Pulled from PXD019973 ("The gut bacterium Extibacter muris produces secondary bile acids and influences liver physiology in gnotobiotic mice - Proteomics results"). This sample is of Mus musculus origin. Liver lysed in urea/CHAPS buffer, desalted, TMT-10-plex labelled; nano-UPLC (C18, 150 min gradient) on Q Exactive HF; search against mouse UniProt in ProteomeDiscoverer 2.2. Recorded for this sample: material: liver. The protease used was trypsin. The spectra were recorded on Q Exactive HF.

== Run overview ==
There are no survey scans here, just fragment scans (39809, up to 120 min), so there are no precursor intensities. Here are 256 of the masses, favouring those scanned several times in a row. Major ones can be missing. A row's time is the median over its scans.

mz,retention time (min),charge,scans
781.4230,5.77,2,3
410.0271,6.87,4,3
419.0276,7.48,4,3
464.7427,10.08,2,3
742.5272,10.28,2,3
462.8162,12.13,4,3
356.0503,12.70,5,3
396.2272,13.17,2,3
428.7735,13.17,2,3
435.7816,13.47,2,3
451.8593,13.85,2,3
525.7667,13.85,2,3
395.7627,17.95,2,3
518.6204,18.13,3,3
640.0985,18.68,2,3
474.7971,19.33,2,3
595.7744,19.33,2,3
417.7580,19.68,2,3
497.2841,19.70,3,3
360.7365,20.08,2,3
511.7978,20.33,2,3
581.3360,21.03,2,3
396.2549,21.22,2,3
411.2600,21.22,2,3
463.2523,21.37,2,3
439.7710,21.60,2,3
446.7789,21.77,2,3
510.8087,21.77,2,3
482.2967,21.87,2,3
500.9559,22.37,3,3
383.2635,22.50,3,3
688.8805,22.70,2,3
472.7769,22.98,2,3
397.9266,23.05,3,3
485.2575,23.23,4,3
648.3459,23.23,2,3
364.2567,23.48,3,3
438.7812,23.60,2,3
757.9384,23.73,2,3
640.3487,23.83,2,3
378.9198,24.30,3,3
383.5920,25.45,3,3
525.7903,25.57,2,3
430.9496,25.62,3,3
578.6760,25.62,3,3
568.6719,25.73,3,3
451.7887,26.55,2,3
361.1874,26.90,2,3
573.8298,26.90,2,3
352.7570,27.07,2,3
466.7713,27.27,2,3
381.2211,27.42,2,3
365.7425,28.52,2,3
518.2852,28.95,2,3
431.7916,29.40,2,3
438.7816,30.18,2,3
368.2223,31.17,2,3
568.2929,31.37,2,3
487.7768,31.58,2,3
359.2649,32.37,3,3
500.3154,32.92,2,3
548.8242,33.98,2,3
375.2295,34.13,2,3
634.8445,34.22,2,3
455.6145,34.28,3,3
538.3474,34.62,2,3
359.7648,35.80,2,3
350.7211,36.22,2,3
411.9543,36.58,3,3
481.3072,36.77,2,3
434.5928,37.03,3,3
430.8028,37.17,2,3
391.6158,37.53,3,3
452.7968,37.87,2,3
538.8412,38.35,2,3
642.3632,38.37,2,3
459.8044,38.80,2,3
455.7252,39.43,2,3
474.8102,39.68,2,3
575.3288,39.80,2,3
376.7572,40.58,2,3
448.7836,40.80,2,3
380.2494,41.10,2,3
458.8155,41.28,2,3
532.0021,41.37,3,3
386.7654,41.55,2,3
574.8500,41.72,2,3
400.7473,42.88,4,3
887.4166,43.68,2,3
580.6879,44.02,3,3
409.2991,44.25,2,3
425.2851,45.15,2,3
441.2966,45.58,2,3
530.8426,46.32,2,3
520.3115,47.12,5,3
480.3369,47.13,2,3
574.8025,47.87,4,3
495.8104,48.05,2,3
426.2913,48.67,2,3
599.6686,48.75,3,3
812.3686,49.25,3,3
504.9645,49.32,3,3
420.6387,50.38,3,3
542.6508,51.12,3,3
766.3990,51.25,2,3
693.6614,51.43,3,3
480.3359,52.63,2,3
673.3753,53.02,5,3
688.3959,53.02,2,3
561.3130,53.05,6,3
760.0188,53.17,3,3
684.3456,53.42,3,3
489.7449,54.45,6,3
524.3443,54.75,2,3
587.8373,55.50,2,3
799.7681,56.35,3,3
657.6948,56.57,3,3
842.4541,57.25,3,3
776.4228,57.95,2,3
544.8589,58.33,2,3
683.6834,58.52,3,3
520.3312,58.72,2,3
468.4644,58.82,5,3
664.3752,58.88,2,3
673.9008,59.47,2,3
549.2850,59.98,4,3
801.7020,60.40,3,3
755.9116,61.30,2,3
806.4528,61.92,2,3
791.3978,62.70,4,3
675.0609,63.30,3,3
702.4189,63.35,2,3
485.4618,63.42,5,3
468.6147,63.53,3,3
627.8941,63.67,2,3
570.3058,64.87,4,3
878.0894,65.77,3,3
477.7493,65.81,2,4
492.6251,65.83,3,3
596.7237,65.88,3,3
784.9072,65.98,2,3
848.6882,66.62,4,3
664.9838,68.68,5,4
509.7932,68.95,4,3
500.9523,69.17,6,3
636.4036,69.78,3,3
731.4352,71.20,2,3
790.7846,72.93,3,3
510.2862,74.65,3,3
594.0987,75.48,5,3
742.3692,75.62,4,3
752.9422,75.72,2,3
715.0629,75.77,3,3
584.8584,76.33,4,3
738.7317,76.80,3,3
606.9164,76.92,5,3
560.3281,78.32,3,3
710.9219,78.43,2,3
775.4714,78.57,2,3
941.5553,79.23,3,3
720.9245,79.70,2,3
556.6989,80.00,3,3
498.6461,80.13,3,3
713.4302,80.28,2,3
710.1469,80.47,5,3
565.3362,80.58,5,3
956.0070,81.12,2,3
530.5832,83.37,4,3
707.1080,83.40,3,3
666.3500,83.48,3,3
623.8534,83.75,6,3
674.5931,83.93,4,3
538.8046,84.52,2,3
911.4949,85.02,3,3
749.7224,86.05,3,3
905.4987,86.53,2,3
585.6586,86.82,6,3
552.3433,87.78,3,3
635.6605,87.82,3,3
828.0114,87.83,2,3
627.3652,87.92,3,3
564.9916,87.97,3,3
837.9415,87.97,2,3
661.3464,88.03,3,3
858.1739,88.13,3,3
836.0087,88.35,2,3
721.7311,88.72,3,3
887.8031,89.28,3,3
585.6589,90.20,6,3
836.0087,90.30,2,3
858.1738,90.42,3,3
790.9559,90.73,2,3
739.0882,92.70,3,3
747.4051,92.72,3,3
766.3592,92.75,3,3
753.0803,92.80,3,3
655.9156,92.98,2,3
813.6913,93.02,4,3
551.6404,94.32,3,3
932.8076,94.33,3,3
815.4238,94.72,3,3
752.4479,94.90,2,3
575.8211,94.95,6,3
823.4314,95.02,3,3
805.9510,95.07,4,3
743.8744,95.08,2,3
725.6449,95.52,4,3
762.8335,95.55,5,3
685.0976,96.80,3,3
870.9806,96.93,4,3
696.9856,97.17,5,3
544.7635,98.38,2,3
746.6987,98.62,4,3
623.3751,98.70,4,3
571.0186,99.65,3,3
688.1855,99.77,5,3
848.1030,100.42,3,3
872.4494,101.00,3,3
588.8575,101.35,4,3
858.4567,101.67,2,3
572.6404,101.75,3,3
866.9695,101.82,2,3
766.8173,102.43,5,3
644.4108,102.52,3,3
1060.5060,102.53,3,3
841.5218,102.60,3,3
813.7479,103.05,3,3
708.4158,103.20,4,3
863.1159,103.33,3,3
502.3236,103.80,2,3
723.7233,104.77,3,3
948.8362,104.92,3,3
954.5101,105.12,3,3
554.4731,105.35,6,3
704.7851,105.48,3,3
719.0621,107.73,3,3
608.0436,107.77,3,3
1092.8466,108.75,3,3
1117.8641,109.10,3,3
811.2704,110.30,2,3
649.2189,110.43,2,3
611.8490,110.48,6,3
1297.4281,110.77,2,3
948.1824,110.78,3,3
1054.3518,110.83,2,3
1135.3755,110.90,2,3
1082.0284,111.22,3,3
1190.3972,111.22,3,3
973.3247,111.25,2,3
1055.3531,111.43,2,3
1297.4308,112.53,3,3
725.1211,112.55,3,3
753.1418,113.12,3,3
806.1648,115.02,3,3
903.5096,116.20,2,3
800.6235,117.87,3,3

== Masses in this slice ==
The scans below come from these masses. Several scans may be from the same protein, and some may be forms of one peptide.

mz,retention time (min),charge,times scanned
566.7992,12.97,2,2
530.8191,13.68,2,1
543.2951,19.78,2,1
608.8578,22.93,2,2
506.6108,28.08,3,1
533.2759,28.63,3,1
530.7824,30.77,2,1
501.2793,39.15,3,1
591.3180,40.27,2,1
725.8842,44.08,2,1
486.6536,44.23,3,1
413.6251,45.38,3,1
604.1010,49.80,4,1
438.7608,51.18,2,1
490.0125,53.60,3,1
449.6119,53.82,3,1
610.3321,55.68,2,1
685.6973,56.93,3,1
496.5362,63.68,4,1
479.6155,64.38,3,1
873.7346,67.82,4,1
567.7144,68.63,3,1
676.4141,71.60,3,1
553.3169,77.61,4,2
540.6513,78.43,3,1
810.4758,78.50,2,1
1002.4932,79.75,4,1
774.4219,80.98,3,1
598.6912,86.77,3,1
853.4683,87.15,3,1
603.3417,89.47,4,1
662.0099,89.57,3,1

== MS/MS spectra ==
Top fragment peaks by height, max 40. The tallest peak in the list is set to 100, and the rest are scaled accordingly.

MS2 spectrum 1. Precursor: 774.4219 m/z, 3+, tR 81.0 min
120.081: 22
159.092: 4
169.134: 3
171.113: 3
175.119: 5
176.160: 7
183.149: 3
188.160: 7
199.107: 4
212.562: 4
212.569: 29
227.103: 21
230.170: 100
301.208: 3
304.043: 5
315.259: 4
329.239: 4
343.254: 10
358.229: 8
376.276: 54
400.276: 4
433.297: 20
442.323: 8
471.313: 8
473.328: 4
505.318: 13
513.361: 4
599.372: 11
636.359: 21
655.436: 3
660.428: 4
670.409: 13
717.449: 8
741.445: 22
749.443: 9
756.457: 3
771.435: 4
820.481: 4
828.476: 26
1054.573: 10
Fragment matches: 376.276 is y1 +K[TMT6plex], 505.318 is y2 +E, 636.359 is y3 +M, 749.443 is y4 +I, 820.481 is y5 +A, 358.229 is b1 +[TMT6plex]-Q, 471.313 is b2 +L, 599.372 is b3 +Q, 670.409 is b4 +A, 741.445 is b5 +A, 828.476 is b6 +S, 1054.573 is b8 +PE, 199.107 is internal PE-CO, 227.103 is internal PE, 120.081 is immonium F, 230.170 is whole tag
Sequence: [TMT6plex]-QLQAASPEFTQAAIMEK[TMT6plex], almost certain
Protein: Aromatic-L-amino-acid decarboxylase (Ddc, O88533)

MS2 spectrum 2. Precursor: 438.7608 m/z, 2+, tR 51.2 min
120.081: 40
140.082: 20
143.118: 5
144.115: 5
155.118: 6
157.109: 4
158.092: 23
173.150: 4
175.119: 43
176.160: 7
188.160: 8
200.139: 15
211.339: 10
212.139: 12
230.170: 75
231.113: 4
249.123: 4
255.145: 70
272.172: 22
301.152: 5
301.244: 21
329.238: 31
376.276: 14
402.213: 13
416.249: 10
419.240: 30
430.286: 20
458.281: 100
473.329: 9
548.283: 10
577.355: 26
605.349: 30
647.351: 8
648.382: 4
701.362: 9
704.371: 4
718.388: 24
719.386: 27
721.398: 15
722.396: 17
Fragment matches: nothing assigned
Sequence: no peptide assigned

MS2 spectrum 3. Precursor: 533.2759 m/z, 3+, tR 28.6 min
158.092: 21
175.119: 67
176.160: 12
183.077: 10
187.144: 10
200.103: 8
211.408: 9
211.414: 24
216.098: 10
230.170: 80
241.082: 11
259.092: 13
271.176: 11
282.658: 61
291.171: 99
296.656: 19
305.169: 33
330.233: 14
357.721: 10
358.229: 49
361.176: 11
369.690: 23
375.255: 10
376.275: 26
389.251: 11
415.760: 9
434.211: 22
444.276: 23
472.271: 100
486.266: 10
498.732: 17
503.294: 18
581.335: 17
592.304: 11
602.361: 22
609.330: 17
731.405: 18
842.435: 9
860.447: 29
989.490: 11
Fragment matches: 175.119 is y1 +R, 389.251 is y3 +TL, 503.294 is y4 +N, 602.361 is y5 +V, 731.405 is y6 +E, 860.447 is y7 +E, 989.490 is y8 +E, 358.229 is b1 +[TMT6plex]-Q, 472.271 is b2 +N, 609.330 is b3 +H, 305.169 is b3²⁺, 369.690 is b4²⁺ +E, 434.211 is b5²⁺ +E, 498.732 is b6²⁺ +E, 158.092 is y1-NH3, 271.176 is y2-NH3, 486.266 is y4-NH3, 842.435 is y7-H2O, 592.304 is b3-NH3, 296.656 is b3-NH3²⁺, 361.176 is b4-NH3²⁺, 330.233 is a1, 444.276 is a2, 581.335 is a3, 216.098 is internal NT, 241.082 is internal EE-H2O, 259.092 is internal EE, 230.170 is whole tag
Sequence: [TMT6plex]-QNHEEEVNTLR, almost certain
Protein: Keratin, type I cuticular Ha3-II (Krt33b, Q61897) (or a close relative), a common contaminant

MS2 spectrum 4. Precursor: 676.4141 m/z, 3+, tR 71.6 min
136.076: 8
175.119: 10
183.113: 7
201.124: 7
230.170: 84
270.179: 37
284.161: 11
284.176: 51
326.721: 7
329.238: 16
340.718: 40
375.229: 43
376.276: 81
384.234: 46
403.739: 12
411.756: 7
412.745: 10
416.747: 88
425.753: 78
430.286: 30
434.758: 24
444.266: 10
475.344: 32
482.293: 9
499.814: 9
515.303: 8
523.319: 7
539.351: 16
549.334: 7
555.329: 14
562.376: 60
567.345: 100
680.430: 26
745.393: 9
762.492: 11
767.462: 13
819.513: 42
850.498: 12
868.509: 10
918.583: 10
Fragment matches: 376.276 is y1 +K[TMT6plex], 475.344 is y2 +V, 562.376 is y3 +S, 762.492 is y5 +SL, 819.513 is y6 +G, 918.583 is y7 +V, 329.238 is b1 +[TMT6plex]-V, 430.286 is b2 +T, 567.345 is b3 +H, 284.176 is b3²⁺, 680.430 is b4 +L, 340.718 is b4²⁺, 767.462 is b5 +S, 384.234 is b5²⁺, 868.509 is b6 +T, 434.758 is b6²⁺, 555.329 is b8²⁺ +LQ, 549.334 is b3-H2O, 375.229 is b5-H2O²⁺, 850.498 is b6-H2O, 425.753 is b6-H2O²⁺, 482.293 is b7-H2O²⁺, 539.351 is a3, 183.113 is internal LS-H2O, 201.124 is internal LS, 230.170 is whole tag
Sequence: [TMT6plex]-VTHLSTLQVGSLSVK[TMT6plex], almost certain
Protein: Hydroxyacylglutathione hydrolase, mitochondrial (Hagh, Q99KB8)

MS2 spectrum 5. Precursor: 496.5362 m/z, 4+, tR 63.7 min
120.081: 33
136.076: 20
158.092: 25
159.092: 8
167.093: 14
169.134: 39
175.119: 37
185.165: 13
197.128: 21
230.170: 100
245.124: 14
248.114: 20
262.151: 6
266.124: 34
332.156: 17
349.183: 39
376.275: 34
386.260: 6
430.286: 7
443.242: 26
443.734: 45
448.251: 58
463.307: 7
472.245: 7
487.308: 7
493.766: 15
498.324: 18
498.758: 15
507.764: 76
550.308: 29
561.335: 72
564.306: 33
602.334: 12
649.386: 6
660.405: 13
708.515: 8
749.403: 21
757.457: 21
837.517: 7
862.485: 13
Fragment matches: 175.119 is y1 +R, 262.151 is y2 +S, 349.183 is y3 +S, 448.251 is y4 +V, 561.335 is y5 +L, 660.405 is y6 +V, 757.457 is y7 +P, 266.124 is b3 +AGH, 443.242 is b6²⁺ +FDK[TMT6plex], 507.764 is b7²⁺ +E, 564.306 is b8²⁺ +I, 158.092 is y1-NH3, 245.124 is y2-NH3, 332.156 is y3-NH3, 248.114 is b3-H2O, 498.758 is b7-H2O²⁺, 169.134 is internal VP-CO, 197.128 is internal VP, 487.308 is internal K[TMT6plex]E, 602.334 is internal DK[TMT6plex]E, 749.403 is internal FDK[TMT6plex]E, 120.081 is immonium F, 230.170 is whole tag
Sequence: AGHFDK[TMT6plex]EIVPVLVSSR, almost certain
Protein: Acetyl-CoA acetyltransferase, cytosolic (Acat2, Q8CAY6)

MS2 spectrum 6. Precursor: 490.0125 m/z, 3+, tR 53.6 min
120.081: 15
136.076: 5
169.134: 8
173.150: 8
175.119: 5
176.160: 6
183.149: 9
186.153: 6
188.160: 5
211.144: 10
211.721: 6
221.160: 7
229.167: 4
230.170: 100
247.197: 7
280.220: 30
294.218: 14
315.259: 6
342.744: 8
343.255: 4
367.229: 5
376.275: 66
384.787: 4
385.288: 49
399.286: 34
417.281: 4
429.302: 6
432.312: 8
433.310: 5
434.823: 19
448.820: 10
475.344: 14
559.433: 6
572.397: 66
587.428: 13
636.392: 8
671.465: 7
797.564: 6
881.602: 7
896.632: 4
Fragment matches: 376.275 is y1 +K[TMT6plex], 475.344 is y2 +V, 572.397 is y3 +P, 671.465 is y4 +V, 881.602 is y6 +PL, 587.428 is b1 +[TMT6plex]-K[TMT6plex], 294.218 is b1²⁺, 342.744 is b2²⁺ +P, 797.564 is b3 +L, 399.286 is b3²⁺, 896.632 is b4 +V, 448.820 is b4²⁺, 559.433 is a1, 183.149 is internal PL-CO, 211.144 is internal PL, 230.170 is whole tag
Sequence: [TMT6plex]-K[TMT6plex]PLVPVK[TMT6plex], almost certain
Protein: Sulfotransferase 1A1 (Sult1a1, P52840)

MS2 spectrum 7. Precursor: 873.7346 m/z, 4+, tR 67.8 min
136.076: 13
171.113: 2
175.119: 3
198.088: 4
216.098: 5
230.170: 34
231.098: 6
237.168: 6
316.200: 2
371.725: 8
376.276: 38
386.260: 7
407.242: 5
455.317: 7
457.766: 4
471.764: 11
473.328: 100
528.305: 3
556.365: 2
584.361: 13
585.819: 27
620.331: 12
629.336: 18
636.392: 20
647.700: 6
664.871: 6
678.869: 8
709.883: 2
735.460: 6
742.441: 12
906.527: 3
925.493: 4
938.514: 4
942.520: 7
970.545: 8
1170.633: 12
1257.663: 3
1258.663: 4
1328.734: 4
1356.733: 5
Fragment matches: 376.276 is y1 +K[TMT6plex], 473.328 is y2 +P, 237.168 is y2²⁺, 636.392 is y3 +Y, 735.460 is y4 +V, 742.441 is b4, 371.725 is b4²⁺, 407.242 is b5²⁺ +A, 942.520 is b6 +E, 471.764 is b6²⁺, 528.305 is b7²⁺ +L, 1170.633 is b8 +D, 585.819 is b8²⁺, 1257.663 is b9 +S, 629.336 is b9²⁺, 1356.733 is b10 +V, 678.869 is b10²⁺, 970.545 is b13²⁺ +PK[TMT6plex]E, 455.317 is y2-H2O, 925.493 is b6-NH3, 620.331 is b9-H2O²⁺, 1328.734 is a10, 198.088 is internal NT-H2O, 216.098 is internal NT, 231.098 is internal TE, 584.361 is internal PK[TMT6plex]E, 136.076 is immonium Y, 230.170 is whole tag, 1258.663 is b9 isotope
Sequence: [TMT6plex]-RLQDAELDSVPK[TMT6plex]EPSSTVNTEVYPK[TMT6plex] via the M+2 peak, almost certain
Protein: Synaptosomal-associated protein 29 (Snap29, Q9ERB0)

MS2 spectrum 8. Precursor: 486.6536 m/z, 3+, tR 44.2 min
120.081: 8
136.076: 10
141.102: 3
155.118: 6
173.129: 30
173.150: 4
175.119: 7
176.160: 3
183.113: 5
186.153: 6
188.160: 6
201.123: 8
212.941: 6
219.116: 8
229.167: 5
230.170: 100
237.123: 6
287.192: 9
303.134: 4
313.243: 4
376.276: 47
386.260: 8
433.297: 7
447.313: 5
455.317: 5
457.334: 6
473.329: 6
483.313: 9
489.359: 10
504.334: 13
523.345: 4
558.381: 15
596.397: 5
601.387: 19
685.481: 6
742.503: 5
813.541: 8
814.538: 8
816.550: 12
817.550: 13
Fragment matches: 376.276 is y1 +K[TMT6plex], 504.334 is y2 +Q, 601.387 is y3 +P, 201.123 is b2 +TV, 183.113 is b2-H2O, 173.129 is a2, 558.381 is internal TVK[TMT6plex], 230.170 is whole tag
Sequence: TVTVK[TMT6plex]VPQK[TMT6plex], almost certain
Protein: Aldehyde dehydrogenase, mitochondrial (Aldh2, P47738)

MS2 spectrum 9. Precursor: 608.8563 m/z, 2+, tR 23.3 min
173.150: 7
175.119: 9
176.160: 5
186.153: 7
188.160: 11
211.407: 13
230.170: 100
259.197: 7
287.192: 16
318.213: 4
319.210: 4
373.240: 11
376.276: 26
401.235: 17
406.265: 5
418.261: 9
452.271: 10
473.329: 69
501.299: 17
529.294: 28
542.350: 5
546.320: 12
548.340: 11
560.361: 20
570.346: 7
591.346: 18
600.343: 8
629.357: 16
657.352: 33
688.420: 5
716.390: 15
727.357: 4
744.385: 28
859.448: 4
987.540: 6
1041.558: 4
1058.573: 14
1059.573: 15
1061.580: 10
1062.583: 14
Fragment matches: 376.276 is y1 +K[TMT6plex], 473.329 is y2 +P, 560.361 is y3 +S, 688.420 is y4 +Q, 287.192 is b1 +[TMT6plex]-G, 401.235 is b2 +N, 529.294 is b3 +Q, 657.352 is b4 +Q, 744.385 is b5 +S, 542.350 is y3-H2O, 727.357 is b5-NH3, 259.197 is a1, 373.240 is a2, 501.299 is a3, 629.357 is a4, 716.390 is a5, 600.343 is prec-NH3²⁺, 230.170 is whole tag
Sequence: [TMT6plex]-GNQQSPK[TMT6plex], almost certain
Protein: Fibronectin (Fn1, P11276)

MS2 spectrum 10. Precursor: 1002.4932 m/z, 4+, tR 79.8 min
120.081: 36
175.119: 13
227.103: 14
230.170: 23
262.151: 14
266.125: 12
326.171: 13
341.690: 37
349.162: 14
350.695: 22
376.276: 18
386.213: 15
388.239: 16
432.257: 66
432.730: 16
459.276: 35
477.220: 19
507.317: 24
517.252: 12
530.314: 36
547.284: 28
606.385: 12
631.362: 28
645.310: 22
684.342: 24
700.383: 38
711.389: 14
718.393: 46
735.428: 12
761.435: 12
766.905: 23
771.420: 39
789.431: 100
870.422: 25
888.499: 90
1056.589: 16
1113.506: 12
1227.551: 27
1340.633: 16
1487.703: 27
Fragment matches: 175.119 is y1 +R, 262.151 is y2 +S, 432.257 is y4 +AV, 547.284 is y5 +D, 684.342 is y6 +H, 870.422 is y7 +W, 1113.506 is y9 +NE, 1227.551 is y10 +N, 1340.633 is y11 +I, 1487.703 is y12 +F, 388.239 is b2 +[TMT6plex]-SA, 459.276 is b3 +A, 530.314 is b4 +A, 631.362 is b5 +T, 718.393 is b6 +S, 789.431 is b7 +A, 888.499 is b8 +V, 1056.589 is b10 +PA, 766.905 is b14²⁺, 700.383 is b6-H2O, 771.420 is b7-H2O, 761.435 is a7, 227.103 is internal PE, 266.125 is internal HQ, 326.171 is internal PEV, 349.162 is internal PNH, 477.220 is internal PNHQ, 517.252 is internal PAPNH, 645.310 is internal PAPNHQ, 120.081 is immonium F, 230.170 is whole tag
Sequence: [TMT6plex]-SAAATSAVPAPNHQPEVFC[Carbamidomethyl]NQIFINNEWHDAVSR, almost certain
Protein: Aldehyde dehydrogenase, mitochondrial (Aldh2, P47738)

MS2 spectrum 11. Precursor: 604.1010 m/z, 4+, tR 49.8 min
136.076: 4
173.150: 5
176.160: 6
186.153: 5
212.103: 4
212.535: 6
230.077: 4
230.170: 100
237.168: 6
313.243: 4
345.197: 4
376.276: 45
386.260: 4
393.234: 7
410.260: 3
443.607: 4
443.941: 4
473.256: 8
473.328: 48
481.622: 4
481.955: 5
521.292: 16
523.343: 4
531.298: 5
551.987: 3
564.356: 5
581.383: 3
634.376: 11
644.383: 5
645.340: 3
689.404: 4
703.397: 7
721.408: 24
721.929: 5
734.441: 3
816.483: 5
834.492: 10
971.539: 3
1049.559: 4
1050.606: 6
Fragment matches: 376.276 is y1 +K[TMT6plex], 473.328 is y2 +P, 237.168 is y2²⁺, 689.404 is y4 +SE, 393.234 is b1 +[TMT6plex]-Y, 521.292 is b2 +Q, 634.376 is b3 +L, 721.408 is b4 +S, 834.492 is b5 +I, 443.607 is b7³⁺ +HK[TMT6plex], 721.929 is b8²⁺ +N, 481.622 is b8³⁺, 551.987 is b10³⁺ +PN, 703.397 is b4-H2O, 816.483 is b5-H2O, 212.103 is internal NP, 136.076 is immonium Y, 230.170 is whole tag, 443.941 is b7³⁺ isotope, 481.955 is b8³⁺ isotope
Sequence: [TMT6plex]-YQLSIHK[TMT6plex]NPNASEPK[TMT6plex], almost certain
Protein: Sodium/potassium-transporting ATPase subunit alpha-1 (Atp1a1, Q8VDN2)

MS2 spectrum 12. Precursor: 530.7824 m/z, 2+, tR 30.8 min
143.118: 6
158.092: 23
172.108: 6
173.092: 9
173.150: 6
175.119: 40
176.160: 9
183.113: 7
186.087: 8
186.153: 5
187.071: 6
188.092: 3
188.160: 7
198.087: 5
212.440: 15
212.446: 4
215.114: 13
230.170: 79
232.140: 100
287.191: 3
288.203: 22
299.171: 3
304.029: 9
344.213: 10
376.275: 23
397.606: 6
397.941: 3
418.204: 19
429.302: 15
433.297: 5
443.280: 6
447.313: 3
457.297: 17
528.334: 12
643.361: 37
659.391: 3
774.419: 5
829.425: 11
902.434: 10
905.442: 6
Fragment matches: 175.119 is y1 +R, 232.140 is y2 +G, 418.204 is y4 +AD, 287.191 is b1 +[TMT6plex]-G, 344.213 is b2 +G, 457.297 is b3 +I, 528.334 is b4 +A, 643.361 is b5 +D, 829.425 is b7 +AD, 158.092 is y1-NH3, 215.114 is y2-NH3, 429.302 is a3, 187.071 is internal AD, 230.170 is whole tag
Sequence: [TMT6plex]-GGIADADGR, almost certain
Protein: Multiple PDZ domain protein (Mpdz, Q8VBX6)

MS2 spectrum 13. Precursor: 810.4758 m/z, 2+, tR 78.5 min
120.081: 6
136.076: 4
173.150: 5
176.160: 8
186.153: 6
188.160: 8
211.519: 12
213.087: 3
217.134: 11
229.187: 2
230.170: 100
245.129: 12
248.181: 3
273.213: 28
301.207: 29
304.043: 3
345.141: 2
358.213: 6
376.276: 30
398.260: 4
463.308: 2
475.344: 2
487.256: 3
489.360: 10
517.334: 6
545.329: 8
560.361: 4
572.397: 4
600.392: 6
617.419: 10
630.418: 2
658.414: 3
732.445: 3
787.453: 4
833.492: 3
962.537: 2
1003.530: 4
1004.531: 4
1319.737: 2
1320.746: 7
Fragment matches: 376.276 is y1 +K[TMT6plex], 489.360 is y2 +L, 617.419 is y3 +Q, 732.445 is y4 +D, 833.492 is y5 +T, 962.537 is y6 +E, 1319.737 is y9 +PFL, 301.207 is b1 +[TMT6plex]-A, 398.260 is b2 +P, 545.329 is b3 +F, 658.414 is b4 +L, 787.453 is b5 +E, 1003.530 is b7 +TD, 600.392 is y3-NH3, 273.213 is a1, 517.334 is a3, 630.418 is a4, 217.134 is internal PF-CO, 245.129 is internal PF, 345.141 is internal TDQ, 358.213 is internal PFL, 487.256 is internal PFLE, 120.081 is immonium F, 230.170 is whole tag, 1004.531 is b7 isotope
Sequence: [TMT6plex]-APFLETDQLK[TMT6plex], almost certain
Protein: CD166 antigen (Alcam, Q61490)

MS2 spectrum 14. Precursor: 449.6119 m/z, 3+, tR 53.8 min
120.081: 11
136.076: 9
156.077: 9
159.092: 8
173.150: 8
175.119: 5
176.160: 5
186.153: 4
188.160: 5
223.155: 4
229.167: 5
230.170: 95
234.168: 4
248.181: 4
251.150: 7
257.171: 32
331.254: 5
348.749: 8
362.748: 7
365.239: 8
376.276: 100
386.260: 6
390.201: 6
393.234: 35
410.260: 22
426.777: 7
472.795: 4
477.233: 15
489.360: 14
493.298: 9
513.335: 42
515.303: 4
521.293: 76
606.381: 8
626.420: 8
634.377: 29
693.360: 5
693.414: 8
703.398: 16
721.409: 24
Against scan 11, this peptide measures about 1066.56 Da lighter. Shared peaks include scan 11's b1, b2, b3, b4 and y1.
Fragment matches: 376.276 is y1 +K[TMT6plex], 513.335 is y2 +H, 257.171 is y2²⁺, 626.420 is y3 +I, 393.234 is b1 +[TMT6plex]-Y, 521.293 is b2 +Q, 634.377 is b3 +L, 721.409 is b4 +S, 703.398 is b4-H2O, 365.239 is a1, 493.298 is a2, 606.381 is a3, 693.414 is a4, 223.155 is internal IH-CO, 251.150 is internal IH, 136.076 is immonium Y, 230.170 is whole tag
Sequence: [TMT6plex]-YQLSIHK[TMT6plex], almost certain
Protein: Sodium/potassium-transporting ATPase subunit alpha-1 (Atp1a1, Q8VDN2)

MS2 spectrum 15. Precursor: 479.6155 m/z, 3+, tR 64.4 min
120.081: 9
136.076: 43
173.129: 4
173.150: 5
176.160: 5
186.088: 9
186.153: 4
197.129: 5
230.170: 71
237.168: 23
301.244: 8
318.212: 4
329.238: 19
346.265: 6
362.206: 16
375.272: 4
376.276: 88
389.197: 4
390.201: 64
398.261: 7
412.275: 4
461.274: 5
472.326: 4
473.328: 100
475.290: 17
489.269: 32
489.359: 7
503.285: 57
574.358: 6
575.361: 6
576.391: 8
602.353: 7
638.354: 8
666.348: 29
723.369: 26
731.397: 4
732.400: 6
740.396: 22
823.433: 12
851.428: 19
Fragment matches: 376.276 is y1 +K[TMT6plex], 473.328 is y2 +P, 237.168 is y2²⁺, 390.201 is b1 +[TMT6plex]-C[Carbamidomethyl], 503.285 is b2 +L, 602.353 is b3 +V, 362.206 is a1, 475.290 is a2, 574.358 is a3, 120.081 is immonium F, 230.170 is whole tag
Sequence: [TMT6plex]-C[Carbamidomethyl]LVQSFPK[TMT6plex], about even
Protein: NACHT and WD repeat domain-containing protein 2 (Nwd2, Q6P5U7), if the peptide is right

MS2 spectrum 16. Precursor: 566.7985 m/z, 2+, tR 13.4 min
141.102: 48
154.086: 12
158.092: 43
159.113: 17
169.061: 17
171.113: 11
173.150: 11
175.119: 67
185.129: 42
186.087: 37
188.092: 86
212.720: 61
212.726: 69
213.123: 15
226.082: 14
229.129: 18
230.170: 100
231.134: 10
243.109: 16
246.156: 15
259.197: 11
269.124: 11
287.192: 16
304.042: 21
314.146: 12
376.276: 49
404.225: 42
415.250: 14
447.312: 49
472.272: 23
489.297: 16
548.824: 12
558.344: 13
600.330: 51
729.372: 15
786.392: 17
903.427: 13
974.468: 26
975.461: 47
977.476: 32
Fragment matches: 175.119 is y1 +R, 246.156 is y2 +A, 404.225 is y4 +GT, 287.192 is b1 +[TMT6plex]-G, 415.250 is b2 +Q, 472.272 is b3 +G, 600.330 is b4 +Q, 729.372 is b5 +E, 786.392 is b6 +G, 158.092 is y1-NH3, 229.129 is y2-NH3, 259.197 is a1, 314.146 is internal QGQ, 230.170 is whole tag
Sequence: [TMT6plex]-GQGQEGTAR, almost certain
Protein: Isoform 7 of Sorbin and SH3 domain-containing protein 1 (Sorbs1, Q62417-7) (or a close relative)

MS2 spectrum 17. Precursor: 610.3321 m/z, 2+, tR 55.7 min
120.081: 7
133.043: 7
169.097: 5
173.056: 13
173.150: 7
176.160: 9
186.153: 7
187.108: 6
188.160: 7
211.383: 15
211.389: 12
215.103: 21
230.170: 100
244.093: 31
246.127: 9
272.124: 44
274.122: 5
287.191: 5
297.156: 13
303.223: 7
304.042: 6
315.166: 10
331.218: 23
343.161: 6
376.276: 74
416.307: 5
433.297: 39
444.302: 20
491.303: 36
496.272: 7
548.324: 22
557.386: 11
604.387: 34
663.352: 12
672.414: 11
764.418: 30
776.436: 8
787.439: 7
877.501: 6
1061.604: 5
Fragment matches: nothing assigned
Sequence: no peptide assigned

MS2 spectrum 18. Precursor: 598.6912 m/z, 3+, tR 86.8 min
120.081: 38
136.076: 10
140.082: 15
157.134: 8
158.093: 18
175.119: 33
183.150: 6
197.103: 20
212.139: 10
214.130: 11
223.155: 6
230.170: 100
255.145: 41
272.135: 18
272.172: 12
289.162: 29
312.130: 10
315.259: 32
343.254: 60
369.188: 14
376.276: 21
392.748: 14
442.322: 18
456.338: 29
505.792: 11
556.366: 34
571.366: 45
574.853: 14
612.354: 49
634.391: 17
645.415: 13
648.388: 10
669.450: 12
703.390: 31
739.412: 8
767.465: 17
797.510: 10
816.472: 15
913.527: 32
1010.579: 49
Fragment matches: 175.119 is y1 +R, 272.172 is y2 +P, 703.390 is y6, 816.472 is y7 +L, 913.527 is y8 +P, 1010.579 is y9 +P, 505.792 is y9²⁺, 612.354 is y11²⁺ +GR, 343.254 is b1 +[TMT6plex]-I, 456.338 is b2 +L, 571.366 is b3 +N[Deamidated], 392.748 is b5²⁺ +GR, 574.853 is b9²⁺, 648.388 is b10²⁺ +F, 158.093 is y1-NH3, 255.145 is y2-NH3, 369.188 is y3-NH3, 767.465 is b5-NH3, 315.259 is a1, 214.130 is internal GR, 120.081 is immonium F, 230.170 is whole tag
Sequence: [TMT6plex]-ILN[Deamidated]GRPPLGFLNPR, almost certain
Protein: Tripeptidyl-peptidase 1 (Tpp1, O89023)

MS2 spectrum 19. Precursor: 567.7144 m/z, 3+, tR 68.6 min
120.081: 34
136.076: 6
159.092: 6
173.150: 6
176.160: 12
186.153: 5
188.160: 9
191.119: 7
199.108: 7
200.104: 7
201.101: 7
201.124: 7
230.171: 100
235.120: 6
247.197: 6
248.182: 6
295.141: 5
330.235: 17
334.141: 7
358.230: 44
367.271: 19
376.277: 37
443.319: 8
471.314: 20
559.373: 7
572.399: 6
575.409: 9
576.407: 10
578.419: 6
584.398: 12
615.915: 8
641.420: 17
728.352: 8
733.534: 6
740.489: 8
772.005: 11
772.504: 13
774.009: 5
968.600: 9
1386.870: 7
Fragment matches: 376.277 is y1 +K[TMT6plex], 733.534 is y2 +K[TMT6plex], 367.271 is y2²⁺, 559.373 is y6²⁺, 615.915 is y7²⁺ +L, 358.230 is b1 +[TMT6plex]-Q, 471.314 is b2 +I, 584.398 is b3 +L, 641.420 is b4 +G, 740.489 is b5 +V, 968.600 is b7 +ID, 330.235 is a1, 443.319 is a2, 230.171 is whole tag
Sequence: [TMT6plex]-QILGVIDK[TMT6plex]K[TMT6plex], almost certain
Protein: Caprin-1 (Caprin1, Q60865)

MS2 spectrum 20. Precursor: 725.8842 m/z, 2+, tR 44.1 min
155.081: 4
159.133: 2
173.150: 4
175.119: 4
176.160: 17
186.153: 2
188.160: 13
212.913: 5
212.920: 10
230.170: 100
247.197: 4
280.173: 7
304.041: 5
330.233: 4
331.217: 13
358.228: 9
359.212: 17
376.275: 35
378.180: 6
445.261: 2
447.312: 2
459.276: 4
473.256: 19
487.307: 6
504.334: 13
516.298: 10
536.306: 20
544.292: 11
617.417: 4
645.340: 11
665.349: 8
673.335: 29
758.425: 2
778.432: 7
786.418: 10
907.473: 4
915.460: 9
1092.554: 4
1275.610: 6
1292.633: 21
Fragment matches: 376.275 is y1 +K[TMT6plex], 536.306 is y2 +C[Carbamidomethyl], 665.349 is y3 +E, 778.432 is y4 +L, 907.473 is y5 +E, 1092.554 is y7 +NA, 359.212 is b1 +[TMT6plex]-E, 473.256 is b2 +N, 544.292 is b3 +A, 673.335 is b4 +E, 786.418 is b5 +L, 915.460 is b6 +E, 331.217 is a1, 445.261 is a2, 516.298 is a3, 645.340 is a4, 758.425 is a5, 230.170 is whole tag
Sequence: [TMT6plex]-ENAELEC[Carbamidomethyl]K[TMT6plex], almost certain
Protein: Keratin, type I cuticular Ha3-II (Krt33b, Q61897) (or a close relative), a common contaminant

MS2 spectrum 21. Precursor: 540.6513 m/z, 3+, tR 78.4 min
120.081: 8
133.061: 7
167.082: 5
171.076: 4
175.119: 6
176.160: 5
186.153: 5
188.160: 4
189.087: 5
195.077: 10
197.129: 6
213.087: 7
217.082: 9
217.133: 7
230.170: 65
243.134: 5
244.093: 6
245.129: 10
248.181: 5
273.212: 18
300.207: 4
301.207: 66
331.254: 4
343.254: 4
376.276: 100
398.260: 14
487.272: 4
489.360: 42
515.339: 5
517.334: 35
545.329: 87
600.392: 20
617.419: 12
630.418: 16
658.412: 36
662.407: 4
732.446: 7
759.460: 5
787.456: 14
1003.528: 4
Same neutral mass as scan 13, at another charge and at about the same time. Recurring here: that scan's b3, b4, b5, b7, y1, y2, y3 and y4.
Fragment matches: 376.276 is y1 +K[TMT6plex], 489.360 is y2 +L, 617.419 is y3 +Q, 732.446 is y4 +D, 301.207 is b1 +[TMT6plex]-A, 398.260 is b2 +P, 545.329 is b3 +F, 658.412 is b4 +L, 787.456 is b5 +E, 1003.528 is b7 +TD, 600.392 is y3-NH3, 273.212 is a1, 517.334 is a3, 630.418 is a4, 759.460 is a5, 189.087 is internal TD-CO, 217.082 is internal TD, 217.133 is internal PF-CO, 243.134 is internal LE, 244.093 is internal DQ, 245.129 is internal PF, 120.081 is immonium F, 230.170 is whole tag
Sequence: [TMT6plex]-APFLETDQLK[TMT6plex], almost certain
Protein: CD166 antigen (Alcam, Q61490)

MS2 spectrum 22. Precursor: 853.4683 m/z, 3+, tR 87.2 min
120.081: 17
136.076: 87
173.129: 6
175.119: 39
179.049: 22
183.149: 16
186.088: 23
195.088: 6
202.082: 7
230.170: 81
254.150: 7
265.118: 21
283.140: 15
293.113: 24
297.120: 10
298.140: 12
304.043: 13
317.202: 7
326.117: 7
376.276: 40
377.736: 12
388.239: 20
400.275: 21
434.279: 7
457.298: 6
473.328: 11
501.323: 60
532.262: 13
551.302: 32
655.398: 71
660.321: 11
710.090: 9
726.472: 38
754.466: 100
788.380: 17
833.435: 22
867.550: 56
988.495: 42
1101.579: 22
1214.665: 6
Fragment matches: 175.119 is y1 +R, 532.262 is y4 +YGH, 660.321 is y5 +Q, 788.380 is y6 +Q, 988.495 is y8 +SI, 1101.579 is y9 +I, 1214.665 is y10 +L, 400.275 is b2 +[TMT6plex]-GL, 501.323 is b3 +T, 655.398 is b5 +PG, 754.466 is b6 +V, 867.550 is b7 +I, 473.328 is a3, 726.472 is a6, 186.088 is internal GQ, 195.088 is internal GH, 254.150 is internal PGV, 265.118 is internal YE-CO, 293.113 is internal YE, 136.076 is immonium Y, 230.170 is whole tag
Sequence: [TMT6plex]-GLTPGVIYEGQLISIQQYGHR, almost certain
Protein: Fibronectin (Fn1, P11276)

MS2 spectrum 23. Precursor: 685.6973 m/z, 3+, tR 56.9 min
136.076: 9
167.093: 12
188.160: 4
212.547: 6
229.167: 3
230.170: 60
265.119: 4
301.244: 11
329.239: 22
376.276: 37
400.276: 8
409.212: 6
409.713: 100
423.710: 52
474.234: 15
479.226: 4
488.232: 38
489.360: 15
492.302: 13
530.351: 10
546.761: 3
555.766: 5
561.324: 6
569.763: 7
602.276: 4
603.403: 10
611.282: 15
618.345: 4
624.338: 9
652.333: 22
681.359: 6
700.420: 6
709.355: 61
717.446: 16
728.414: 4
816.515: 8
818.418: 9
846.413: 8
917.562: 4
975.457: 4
Fragment matches: 376.276 is y1 +K[TMT6plex], 489.360 is y2 +L, 603.403 is y3 +N, 717.446 is y4 +N, 816.515 is y5 +V, 917.562 is y6 +T, 329.239 is b1 +[TMT6plex]-V, 492.302 is b2 +Y, 652.333 is b3 +C[Carbamidomethyl], 709.355 is b4 +G, 846.413 is b5 +H, 423.710 is b5²⁺, 975.457 is b6 +E, 488.232 is b6²⁺, 569.763 is b7²⁺ +Y, 700.420 is y4-NH3, 479.226 is b6-H2O²⁺, 611.282 is b8-H2O²⁺, 301.244 is a1, 624.338 is a3, 681.359 is a4, 818.418 is a5, 265.119 is internal YT, 136.076 is immonium Y, 230.170 is whole tag
Sequence: [TMT6plex]-VYC[Carbamidomethyl]GHEYTVNNLK[TMT6plex], almost certain
Protein: Hydroxyacylglutathione hydrolase, mitochondrial (Hagh, Q99KB8)

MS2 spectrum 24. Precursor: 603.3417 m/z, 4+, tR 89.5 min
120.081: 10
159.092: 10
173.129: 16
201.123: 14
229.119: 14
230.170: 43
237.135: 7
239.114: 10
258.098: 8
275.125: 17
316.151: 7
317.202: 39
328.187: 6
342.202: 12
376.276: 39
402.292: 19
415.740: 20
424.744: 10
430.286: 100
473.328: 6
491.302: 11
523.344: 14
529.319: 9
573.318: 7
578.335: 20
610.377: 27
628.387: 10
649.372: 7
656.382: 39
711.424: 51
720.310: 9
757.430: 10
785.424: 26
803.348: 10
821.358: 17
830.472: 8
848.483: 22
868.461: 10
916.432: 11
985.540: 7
Fragment matches: 376.276 is y1 +K[TMT6plex], 523.344 is y2 +F, 610.377 is y3 +S, 711.424 is y4 +T, 848.483 is y5 +H, 424.744 is y5²⁺, 317.202 is b1 +[TMT6plex]-S, 430.286 is b2 +L, 656.382 is b4 +PE, 785.424 is b5 +E, 985.540 is b7 +TV, 830.472 is y5-H2O, 415.740 is y5-H2O²⁺, 868.461 is b6-H2O, 402.292 is a2, 628.387 is a4, 757.430 is a5, 173.129 is internal TV-CO, 201.123 is internal TV, 229.119 is internal DL, 237.135 is internal VH, 239.114 is internal HT, 275.125 is internal HH, 316.151 is internal TVD, 328.187 is internal VDL, 342.202 is internal DLI, 120.081 is immonium F, 230.170 is whole tag
Sequence: [TMT6plex]-SLPEETVDLIVHHTSFK[TMT6plex], almost certain
Protein: Sulfotransferase 1A1 (Sult1a1, P52840)

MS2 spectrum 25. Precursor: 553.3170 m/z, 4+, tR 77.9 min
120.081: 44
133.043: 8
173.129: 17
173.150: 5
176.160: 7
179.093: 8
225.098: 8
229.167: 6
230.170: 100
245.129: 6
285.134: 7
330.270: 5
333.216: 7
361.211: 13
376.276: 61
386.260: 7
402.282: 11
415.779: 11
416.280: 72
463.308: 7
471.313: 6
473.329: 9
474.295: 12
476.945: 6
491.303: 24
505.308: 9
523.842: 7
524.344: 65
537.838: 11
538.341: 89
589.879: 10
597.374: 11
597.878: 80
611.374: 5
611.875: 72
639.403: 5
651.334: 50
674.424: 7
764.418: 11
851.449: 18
Fragment matches: 376.276 is y1 +K[TMT6plex], 491.303 is y2 +D, 651.334 is y3 +C[Carbamidomethyl], 764.418 is y4 +L, 851.449 is y5 +S, 361.211 is b1 +[TMT6plex]-M, 474.295 is b2 +I, 416.280 is b3²⁺ +K[TMT6plex], 538.341 is b5²⁺ +PF, 611.875 is b6²⁺ +F, 333.216 is a1, 225.098 is internal HS, 245.129 is internal PF, 285.134 is internal FH, 120.081 is immonium F, 133.043 is immonium C(cam), 230.170 is whole tag
Sequence: [TMT6plex]-MIK[TMT6plex]PFFHSLC[Carbamidomethyl]DK[TMT6plex], almost certain
Protein: Thioredoxin (Txn, P10639)

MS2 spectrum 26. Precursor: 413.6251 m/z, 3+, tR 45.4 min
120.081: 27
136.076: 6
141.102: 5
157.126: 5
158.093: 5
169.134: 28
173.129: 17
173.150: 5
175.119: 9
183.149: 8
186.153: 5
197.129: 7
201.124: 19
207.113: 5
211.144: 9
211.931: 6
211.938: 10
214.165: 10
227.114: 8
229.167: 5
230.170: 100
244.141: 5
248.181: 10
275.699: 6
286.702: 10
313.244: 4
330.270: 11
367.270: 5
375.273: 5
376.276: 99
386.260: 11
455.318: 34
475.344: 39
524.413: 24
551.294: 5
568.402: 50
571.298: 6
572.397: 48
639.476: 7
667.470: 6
Relative to scan 6, this peptide measures about 229.16 Da lighter. Shared peaks include that scan's y1, y2 and y3. Shifted by that mass: scan 6's b3 to 568.402, b4 to 667.470.
Fragment matches: 376.276 is y1 +K[TMT6plex], 475.344 is y2 +V, 572.397 is y3 +P, 286.702 is y3²⁺, 455.318 is b2 +K[TMT6plex]P, 568.402 is b3 +L, 667.470 is b4 +V, 275.699 is b3-H2O²⁺, 330.270 is a1, 639.476 is a4, 169.134 is internal VP-CO, 183.149 is internal PL-CO, 197.129 is internal VP, 211.144 is internal PL, 230.170 is whole tag
Sequence: K[TMT6plex]PLVPVK[TMT6plex], more likely than not
Protein: Sulfotransferase 1A1 (Sult1a1, P52840), if the peptide is right

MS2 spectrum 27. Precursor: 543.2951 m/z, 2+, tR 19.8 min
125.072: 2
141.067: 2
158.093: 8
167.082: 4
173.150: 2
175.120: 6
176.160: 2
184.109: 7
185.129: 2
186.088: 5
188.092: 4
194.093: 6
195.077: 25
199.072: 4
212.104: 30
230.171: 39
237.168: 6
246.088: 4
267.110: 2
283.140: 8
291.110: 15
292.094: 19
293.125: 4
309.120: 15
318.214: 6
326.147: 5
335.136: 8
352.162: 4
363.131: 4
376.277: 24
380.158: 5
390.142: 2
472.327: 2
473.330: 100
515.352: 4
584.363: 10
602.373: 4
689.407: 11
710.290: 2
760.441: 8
Compared with scan 11, this peptide measures about 1327.80 Da lighter. Recurring here: scan 11's y1, y2 and y4.
Fragment matches: 376.277 is y1 +K[TMT6plex], 473.330 is y2 +P, 602.373 is y3 +E, 689.407 is y4 +S, 760.441 is y5 +A, 212.104 is b2 +NP, 326.147 is b3 +N, 584.363 is y3-H2O, 194.093 is b2-H2O, 195.077 is b2-NH3, 309.120 is b3-NH3, 380.158 is b4-NH3, 184.109 is a2, 158.093 is internal NA-CO, 186.088 is internal NA, 283.140 is internal PNA, 230.171 is whole tag
Sequence: NPNASEPK[TMT6plex], almost certain
Protein: Sodium/potassium-transporting ATPase subunit alpha-1 (Atp1a1, Q8VDN2)

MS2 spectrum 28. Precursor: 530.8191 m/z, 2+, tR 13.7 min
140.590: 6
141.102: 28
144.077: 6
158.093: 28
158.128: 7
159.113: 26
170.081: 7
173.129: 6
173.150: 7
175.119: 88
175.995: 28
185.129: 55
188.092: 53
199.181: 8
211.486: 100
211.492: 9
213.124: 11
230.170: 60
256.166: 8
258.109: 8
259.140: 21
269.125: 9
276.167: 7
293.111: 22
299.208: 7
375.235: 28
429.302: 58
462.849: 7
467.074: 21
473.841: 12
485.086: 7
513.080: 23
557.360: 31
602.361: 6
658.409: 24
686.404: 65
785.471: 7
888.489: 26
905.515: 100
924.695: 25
Fragment matches: 175.119 is y1 +R, 276.167 is y2 +T, 375.235 is y3 +V, 429.302 is b2 +K[TMT6plex]A, 557.360 is b3 +Q, 686.404 is b4 +E, 785.471 is b5 +V, 158.093 is y1-NH3, 259.140 is y2-NH3, 658.409 is a4, 230.170 is whole tag
Sequence: K[TMT6plex]AQEVTR, about even
Protein: Thyroid hormone-inducible hepatic protein (Thrsp, Q62264), if the peptide is right

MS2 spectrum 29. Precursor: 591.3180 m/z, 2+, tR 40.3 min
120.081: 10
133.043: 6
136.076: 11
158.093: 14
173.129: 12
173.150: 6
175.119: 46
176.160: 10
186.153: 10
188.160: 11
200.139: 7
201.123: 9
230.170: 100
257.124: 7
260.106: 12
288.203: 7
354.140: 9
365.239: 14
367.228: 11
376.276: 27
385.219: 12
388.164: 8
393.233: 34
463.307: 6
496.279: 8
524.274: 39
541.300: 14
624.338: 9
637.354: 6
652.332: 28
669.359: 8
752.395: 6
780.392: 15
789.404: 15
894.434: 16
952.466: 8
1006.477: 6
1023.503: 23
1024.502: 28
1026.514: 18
Fragment matches: 175.119 is y1 +R, 288.203 is y2 +I, 789.404 is y6, 393.233 is b1 +[TMT6plex]-Y, 524.274 is b2 +M, 652.332 is b3 +Q, 780.392 is b4 +Q, 894.434 is b5 +N, 158.093 is y1-NH3, 385.219 is y3-NH3, 365.239 is a1, 496.279 is a2, 624.338 is a3, 752.395 is a4, 257.124 is internal QQ, 260.106 is internal MQ, 388.164 is internal MQQ, 136.076 is immonium Y, 230.170 is whole tag
Sequence: [TMT6plex]-YMQQNIR, almost certain
Protein: Cadherin-2 (Cdh2, P15116)

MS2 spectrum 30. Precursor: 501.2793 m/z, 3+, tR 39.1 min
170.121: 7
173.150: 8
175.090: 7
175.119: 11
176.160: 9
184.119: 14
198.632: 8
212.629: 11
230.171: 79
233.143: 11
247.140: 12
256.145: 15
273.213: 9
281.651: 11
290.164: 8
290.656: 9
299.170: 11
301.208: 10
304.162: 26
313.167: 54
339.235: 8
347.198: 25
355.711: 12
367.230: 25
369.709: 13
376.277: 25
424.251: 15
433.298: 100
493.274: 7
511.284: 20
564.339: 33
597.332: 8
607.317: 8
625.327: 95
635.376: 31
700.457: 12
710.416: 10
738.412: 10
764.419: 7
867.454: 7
Fragment matches: 376.277 is y1 +K[TMT6plex], 433.298 is y2 +G, 564.339 is y3 +M, 635.376 is y4 +A, 764.419 is y5 +E, 367.230 is b1 +[TMT6plex]-H, 184.119 is b1²⁺, 424.251 is b2 +G, 212.629 is b2²⁺, 511.284 is b3 +S, 256.145 is b3²⁺, 625.327 is b4 +N, 313.167 is b4²⁺, 738.412 is b5 +L, 369.709 is b5²⁺, 867.454 is b6 +E, 493.274 is b3-H2O, 247.140 is b3-H2O²⁺, 607.317 is b4-H2O, 304.162 is b4-H2O²⁺, 339.235 is a1, 597.332 is a4, 710.416 is a5, 230.171 is whole tag
Sequence: [TMT6plex]-HGSNLEAMGK[TMT6plex], almost certain
Protein: Acetyl-CoA acetyltransferase, cytosolic (Acat2, Q8CAY6)

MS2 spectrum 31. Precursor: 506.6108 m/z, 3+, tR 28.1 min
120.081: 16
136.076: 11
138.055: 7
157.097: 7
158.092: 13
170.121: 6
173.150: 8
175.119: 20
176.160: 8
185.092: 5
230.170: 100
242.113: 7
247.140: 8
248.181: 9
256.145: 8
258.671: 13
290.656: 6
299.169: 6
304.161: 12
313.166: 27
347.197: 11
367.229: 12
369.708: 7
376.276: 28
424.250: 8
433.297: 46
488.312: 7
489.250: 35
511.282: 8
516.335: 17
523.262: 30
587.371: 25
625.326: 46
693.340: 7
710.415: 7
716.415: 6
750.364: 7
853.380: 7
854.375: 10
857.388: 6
Against scan 30, the neutral mass is about 15.99 Da heavier. The peaks in common include that scan's b2, b3, b3²⁺, b4, b4²⁺, b5²⁺, y1 and y2.
Fragment matches: 376.276 is y1 +K[TMT6plex], 433.297 is y2 +G, 367.229 is b1 +[TMT6plex]-H, 424.250 is b2 +G, 511.282 is b3 +S, 256.145 is b3²⁺, 625.326 is b4 +N, 313.166 is b4²⁺, 369.708 is b5²⁺ +L, 516.335 is y3-CH4SO, 587.371 is y4-CH4SO, 716.415 is y5-CH4SO, 247.140 is b3-H2O²⁺, 304.161 is b4-H2O²⁺, 230.170 is whole tag
Sequence: [TMT6plex]-HGSNLEAM[Oxidation]GK[TMT6plex], almost certain
Protein: Acetyl-CoA acetyltransferase, cytosolic (Acat2, Q8CAY6)

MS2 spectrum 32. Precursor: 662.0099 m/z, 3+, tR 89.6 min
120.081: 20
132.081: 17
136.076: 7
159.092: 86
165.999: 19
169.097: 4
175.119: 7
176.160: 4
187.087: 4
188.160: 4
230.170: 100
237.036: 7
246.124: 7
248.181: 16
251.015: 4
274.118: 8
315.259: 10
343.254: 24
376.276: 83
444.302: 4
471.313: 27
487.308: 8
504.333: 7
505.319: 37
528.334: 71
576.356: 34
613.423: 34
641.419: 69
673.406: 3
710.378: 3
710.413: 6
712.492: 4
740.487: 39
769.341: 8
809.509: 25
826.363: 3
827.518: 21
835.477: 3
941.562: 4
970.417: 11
Fragment matches: nothing assigned
Sequence: no reliable match

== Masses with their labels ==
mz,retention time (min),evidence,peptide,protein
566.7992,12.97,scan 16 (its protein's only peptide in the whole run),[TMT6plex]-GQGQEGTAR,Sorbs1 (or a close relative) (rests on one peptide)
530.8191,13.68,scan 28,K[TMT6plex]AQEVTR (uncertain),"Thrsp, if the peptide is right"
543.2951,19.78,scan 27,NPNASEPK[TMT6plex],Atp1a1
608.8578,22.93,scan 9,[TMT6plex]-GNQQSPK[TMT6plex],Fn1
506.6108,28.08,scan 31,[TMT6plex]-HGSNLEAM[Oxidation]GK[TMT6plex],Acat2
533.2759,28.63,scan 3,[TMT6plex]-QNHEEEVNTLR,"Krt33b (or a close relative), a contaminant"
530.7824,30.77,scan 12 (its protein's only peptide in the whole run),[TMT6plex]-GGIADADGR,Mpdz (rests on one peptide)
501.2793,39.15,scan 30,[TMT6plex]-HGSNLEAMGK[TMT6plex],Acat2
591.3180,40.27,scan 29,[TMT6plex]-YMQQNIR,Cdh2
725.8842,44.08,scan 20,[TMT6plex]-ENAELEC[Carbamidomethyl]K[TMT6plex],"Krt33b (or a close relative), a contaminant"
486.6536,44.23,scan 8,TVTVK[TMT6plex]VPQK[TMT6plex],Aldh2
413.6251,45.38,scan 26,K[TMT6plex]PLVPVK[TMT6plex] (uncertain),"Sult1a1, if the peptide is right"
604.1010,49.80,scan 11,[TMT6plex]-YQLSIHK[TMT6plex]NPNASEPK[TMT6plex],Atp1a1
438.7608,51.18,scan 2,unknown,-
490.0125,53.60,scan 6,[TMT6plex]-K[TMT6plex]PLVPVK[TMT6plex],Sult1a1
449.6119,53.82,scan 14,[TMT6plex]-YQLSIHK[TMT6plex],Atp1a1
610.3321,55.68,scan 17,unknown,-
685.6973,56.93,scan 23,[TMT6plex]-VYC[Carbamidomethyl]GHEYTVNNLK[TMT6plex],Hagh
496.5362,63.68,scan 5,AGHFDK[TMT6plex]EIVPVLVSSR,Acat2
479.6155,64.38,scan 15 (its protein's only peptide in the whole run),[TMT6plex]-C[Carbamidomethyl]LVQSFPK[TMT6plex] (uncertain),"Nwd2, if the peptide is right (rests on one peptide)"
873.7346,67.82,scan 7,[TMT6plex]-RLQDAELDSVPK[TMT6plex]EPSSTVNTEVYPK[TMT6plex] via the M+2 peak,Snap29
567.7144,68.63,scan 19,[TMT6plex]-QILGVIDK[TMT6plex]K[TMT6plex],Caprin1
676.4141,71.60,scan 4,[TMT6plex]-VTHLSTLQVGSLSVK[TMT6plex],Hagh
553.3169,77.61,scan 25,[TMT6plex]-MIK[TMT6plex]PFFHSLC[Carbamidomethyl]DK[TMT6plex],Txn
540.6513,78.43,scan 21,[TMT6plex]-APFLETDQLK[TMT6plex],Alcam
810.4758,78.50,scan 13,[TMT6plex]-APFLETDQLK[TMT6plex],Alcam
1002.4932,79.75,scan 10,[TMT6plex]-SAAATSAVPAPNHQPEVFC[Carbamidomethyl]NQIFINNEWHDAVSR,Aldh2
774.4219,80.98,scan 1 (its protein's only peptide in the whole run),[TMT6plex]-QLQAASPEFTQAAIMEK[TMT6plex],Ddc (rests on one peptide)
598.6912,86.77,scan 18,[TMT6plex]-ILN[Deamidated]GRPPLGFLNPR,Tpp1
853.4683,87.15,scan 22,[TMT6plex]-GLTPGVIYEGQLISIQQYGHR,Fn1
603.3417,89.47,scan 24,[TMT6plex]-SLPEETVDLIVHHTSFK[TMT6plex],Sult1a1
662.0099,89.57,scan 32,unknown,-

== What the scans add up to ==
- Scans 3 and 20: 2 peptides of Keratin, type I cuticular Ha3-II (Krt33b, Q61897), a common contaminant. These scans cover residues 80-87 and 192-202 of its 404 residues.
- Scans 4 and 23: 2 peptides of Hydroxyacylglutathione hydrolase, mitochondrial (Hagh, Q99KB8). These scans cover residues 138-152 and 218-230 of its 309 residues.
- Scans 5, 30 and 31: 2 peptides of Acetyl-CoA acetyltransferase, cytosolic (Acat2, Q8CAY6). These scans cover residues 195-210 and 224-233 of its 397 residues.
- Scans 6 and 24: 2 peptides of Sulfotransferase 1A1 (Sult1a1, P52840). These scans cover residues 6-12 and 210-226 of its 291 residues. Scan 26 may belong here too.
- Scans 8 and 10: 2 peptides of Aldehyde dehydrogenase, mitochondrial (Aldh2, P47738). These scans cover residues 20-53 and 509-517 of its 519 residues.
- Scans 9 and 22: 2 peptides of Fibronectin (Fn1, P11276). These scans cover residues 670-690 and 1070-1076 of its 2477 residues.
- Scans 11, 14 and 27: 3 peptides of Sodium/potassium-transporting ATPase subunit alpha-1 (Atp1a1, Q8VDN2). These scans cover residues 488-502 of its 1023 residues.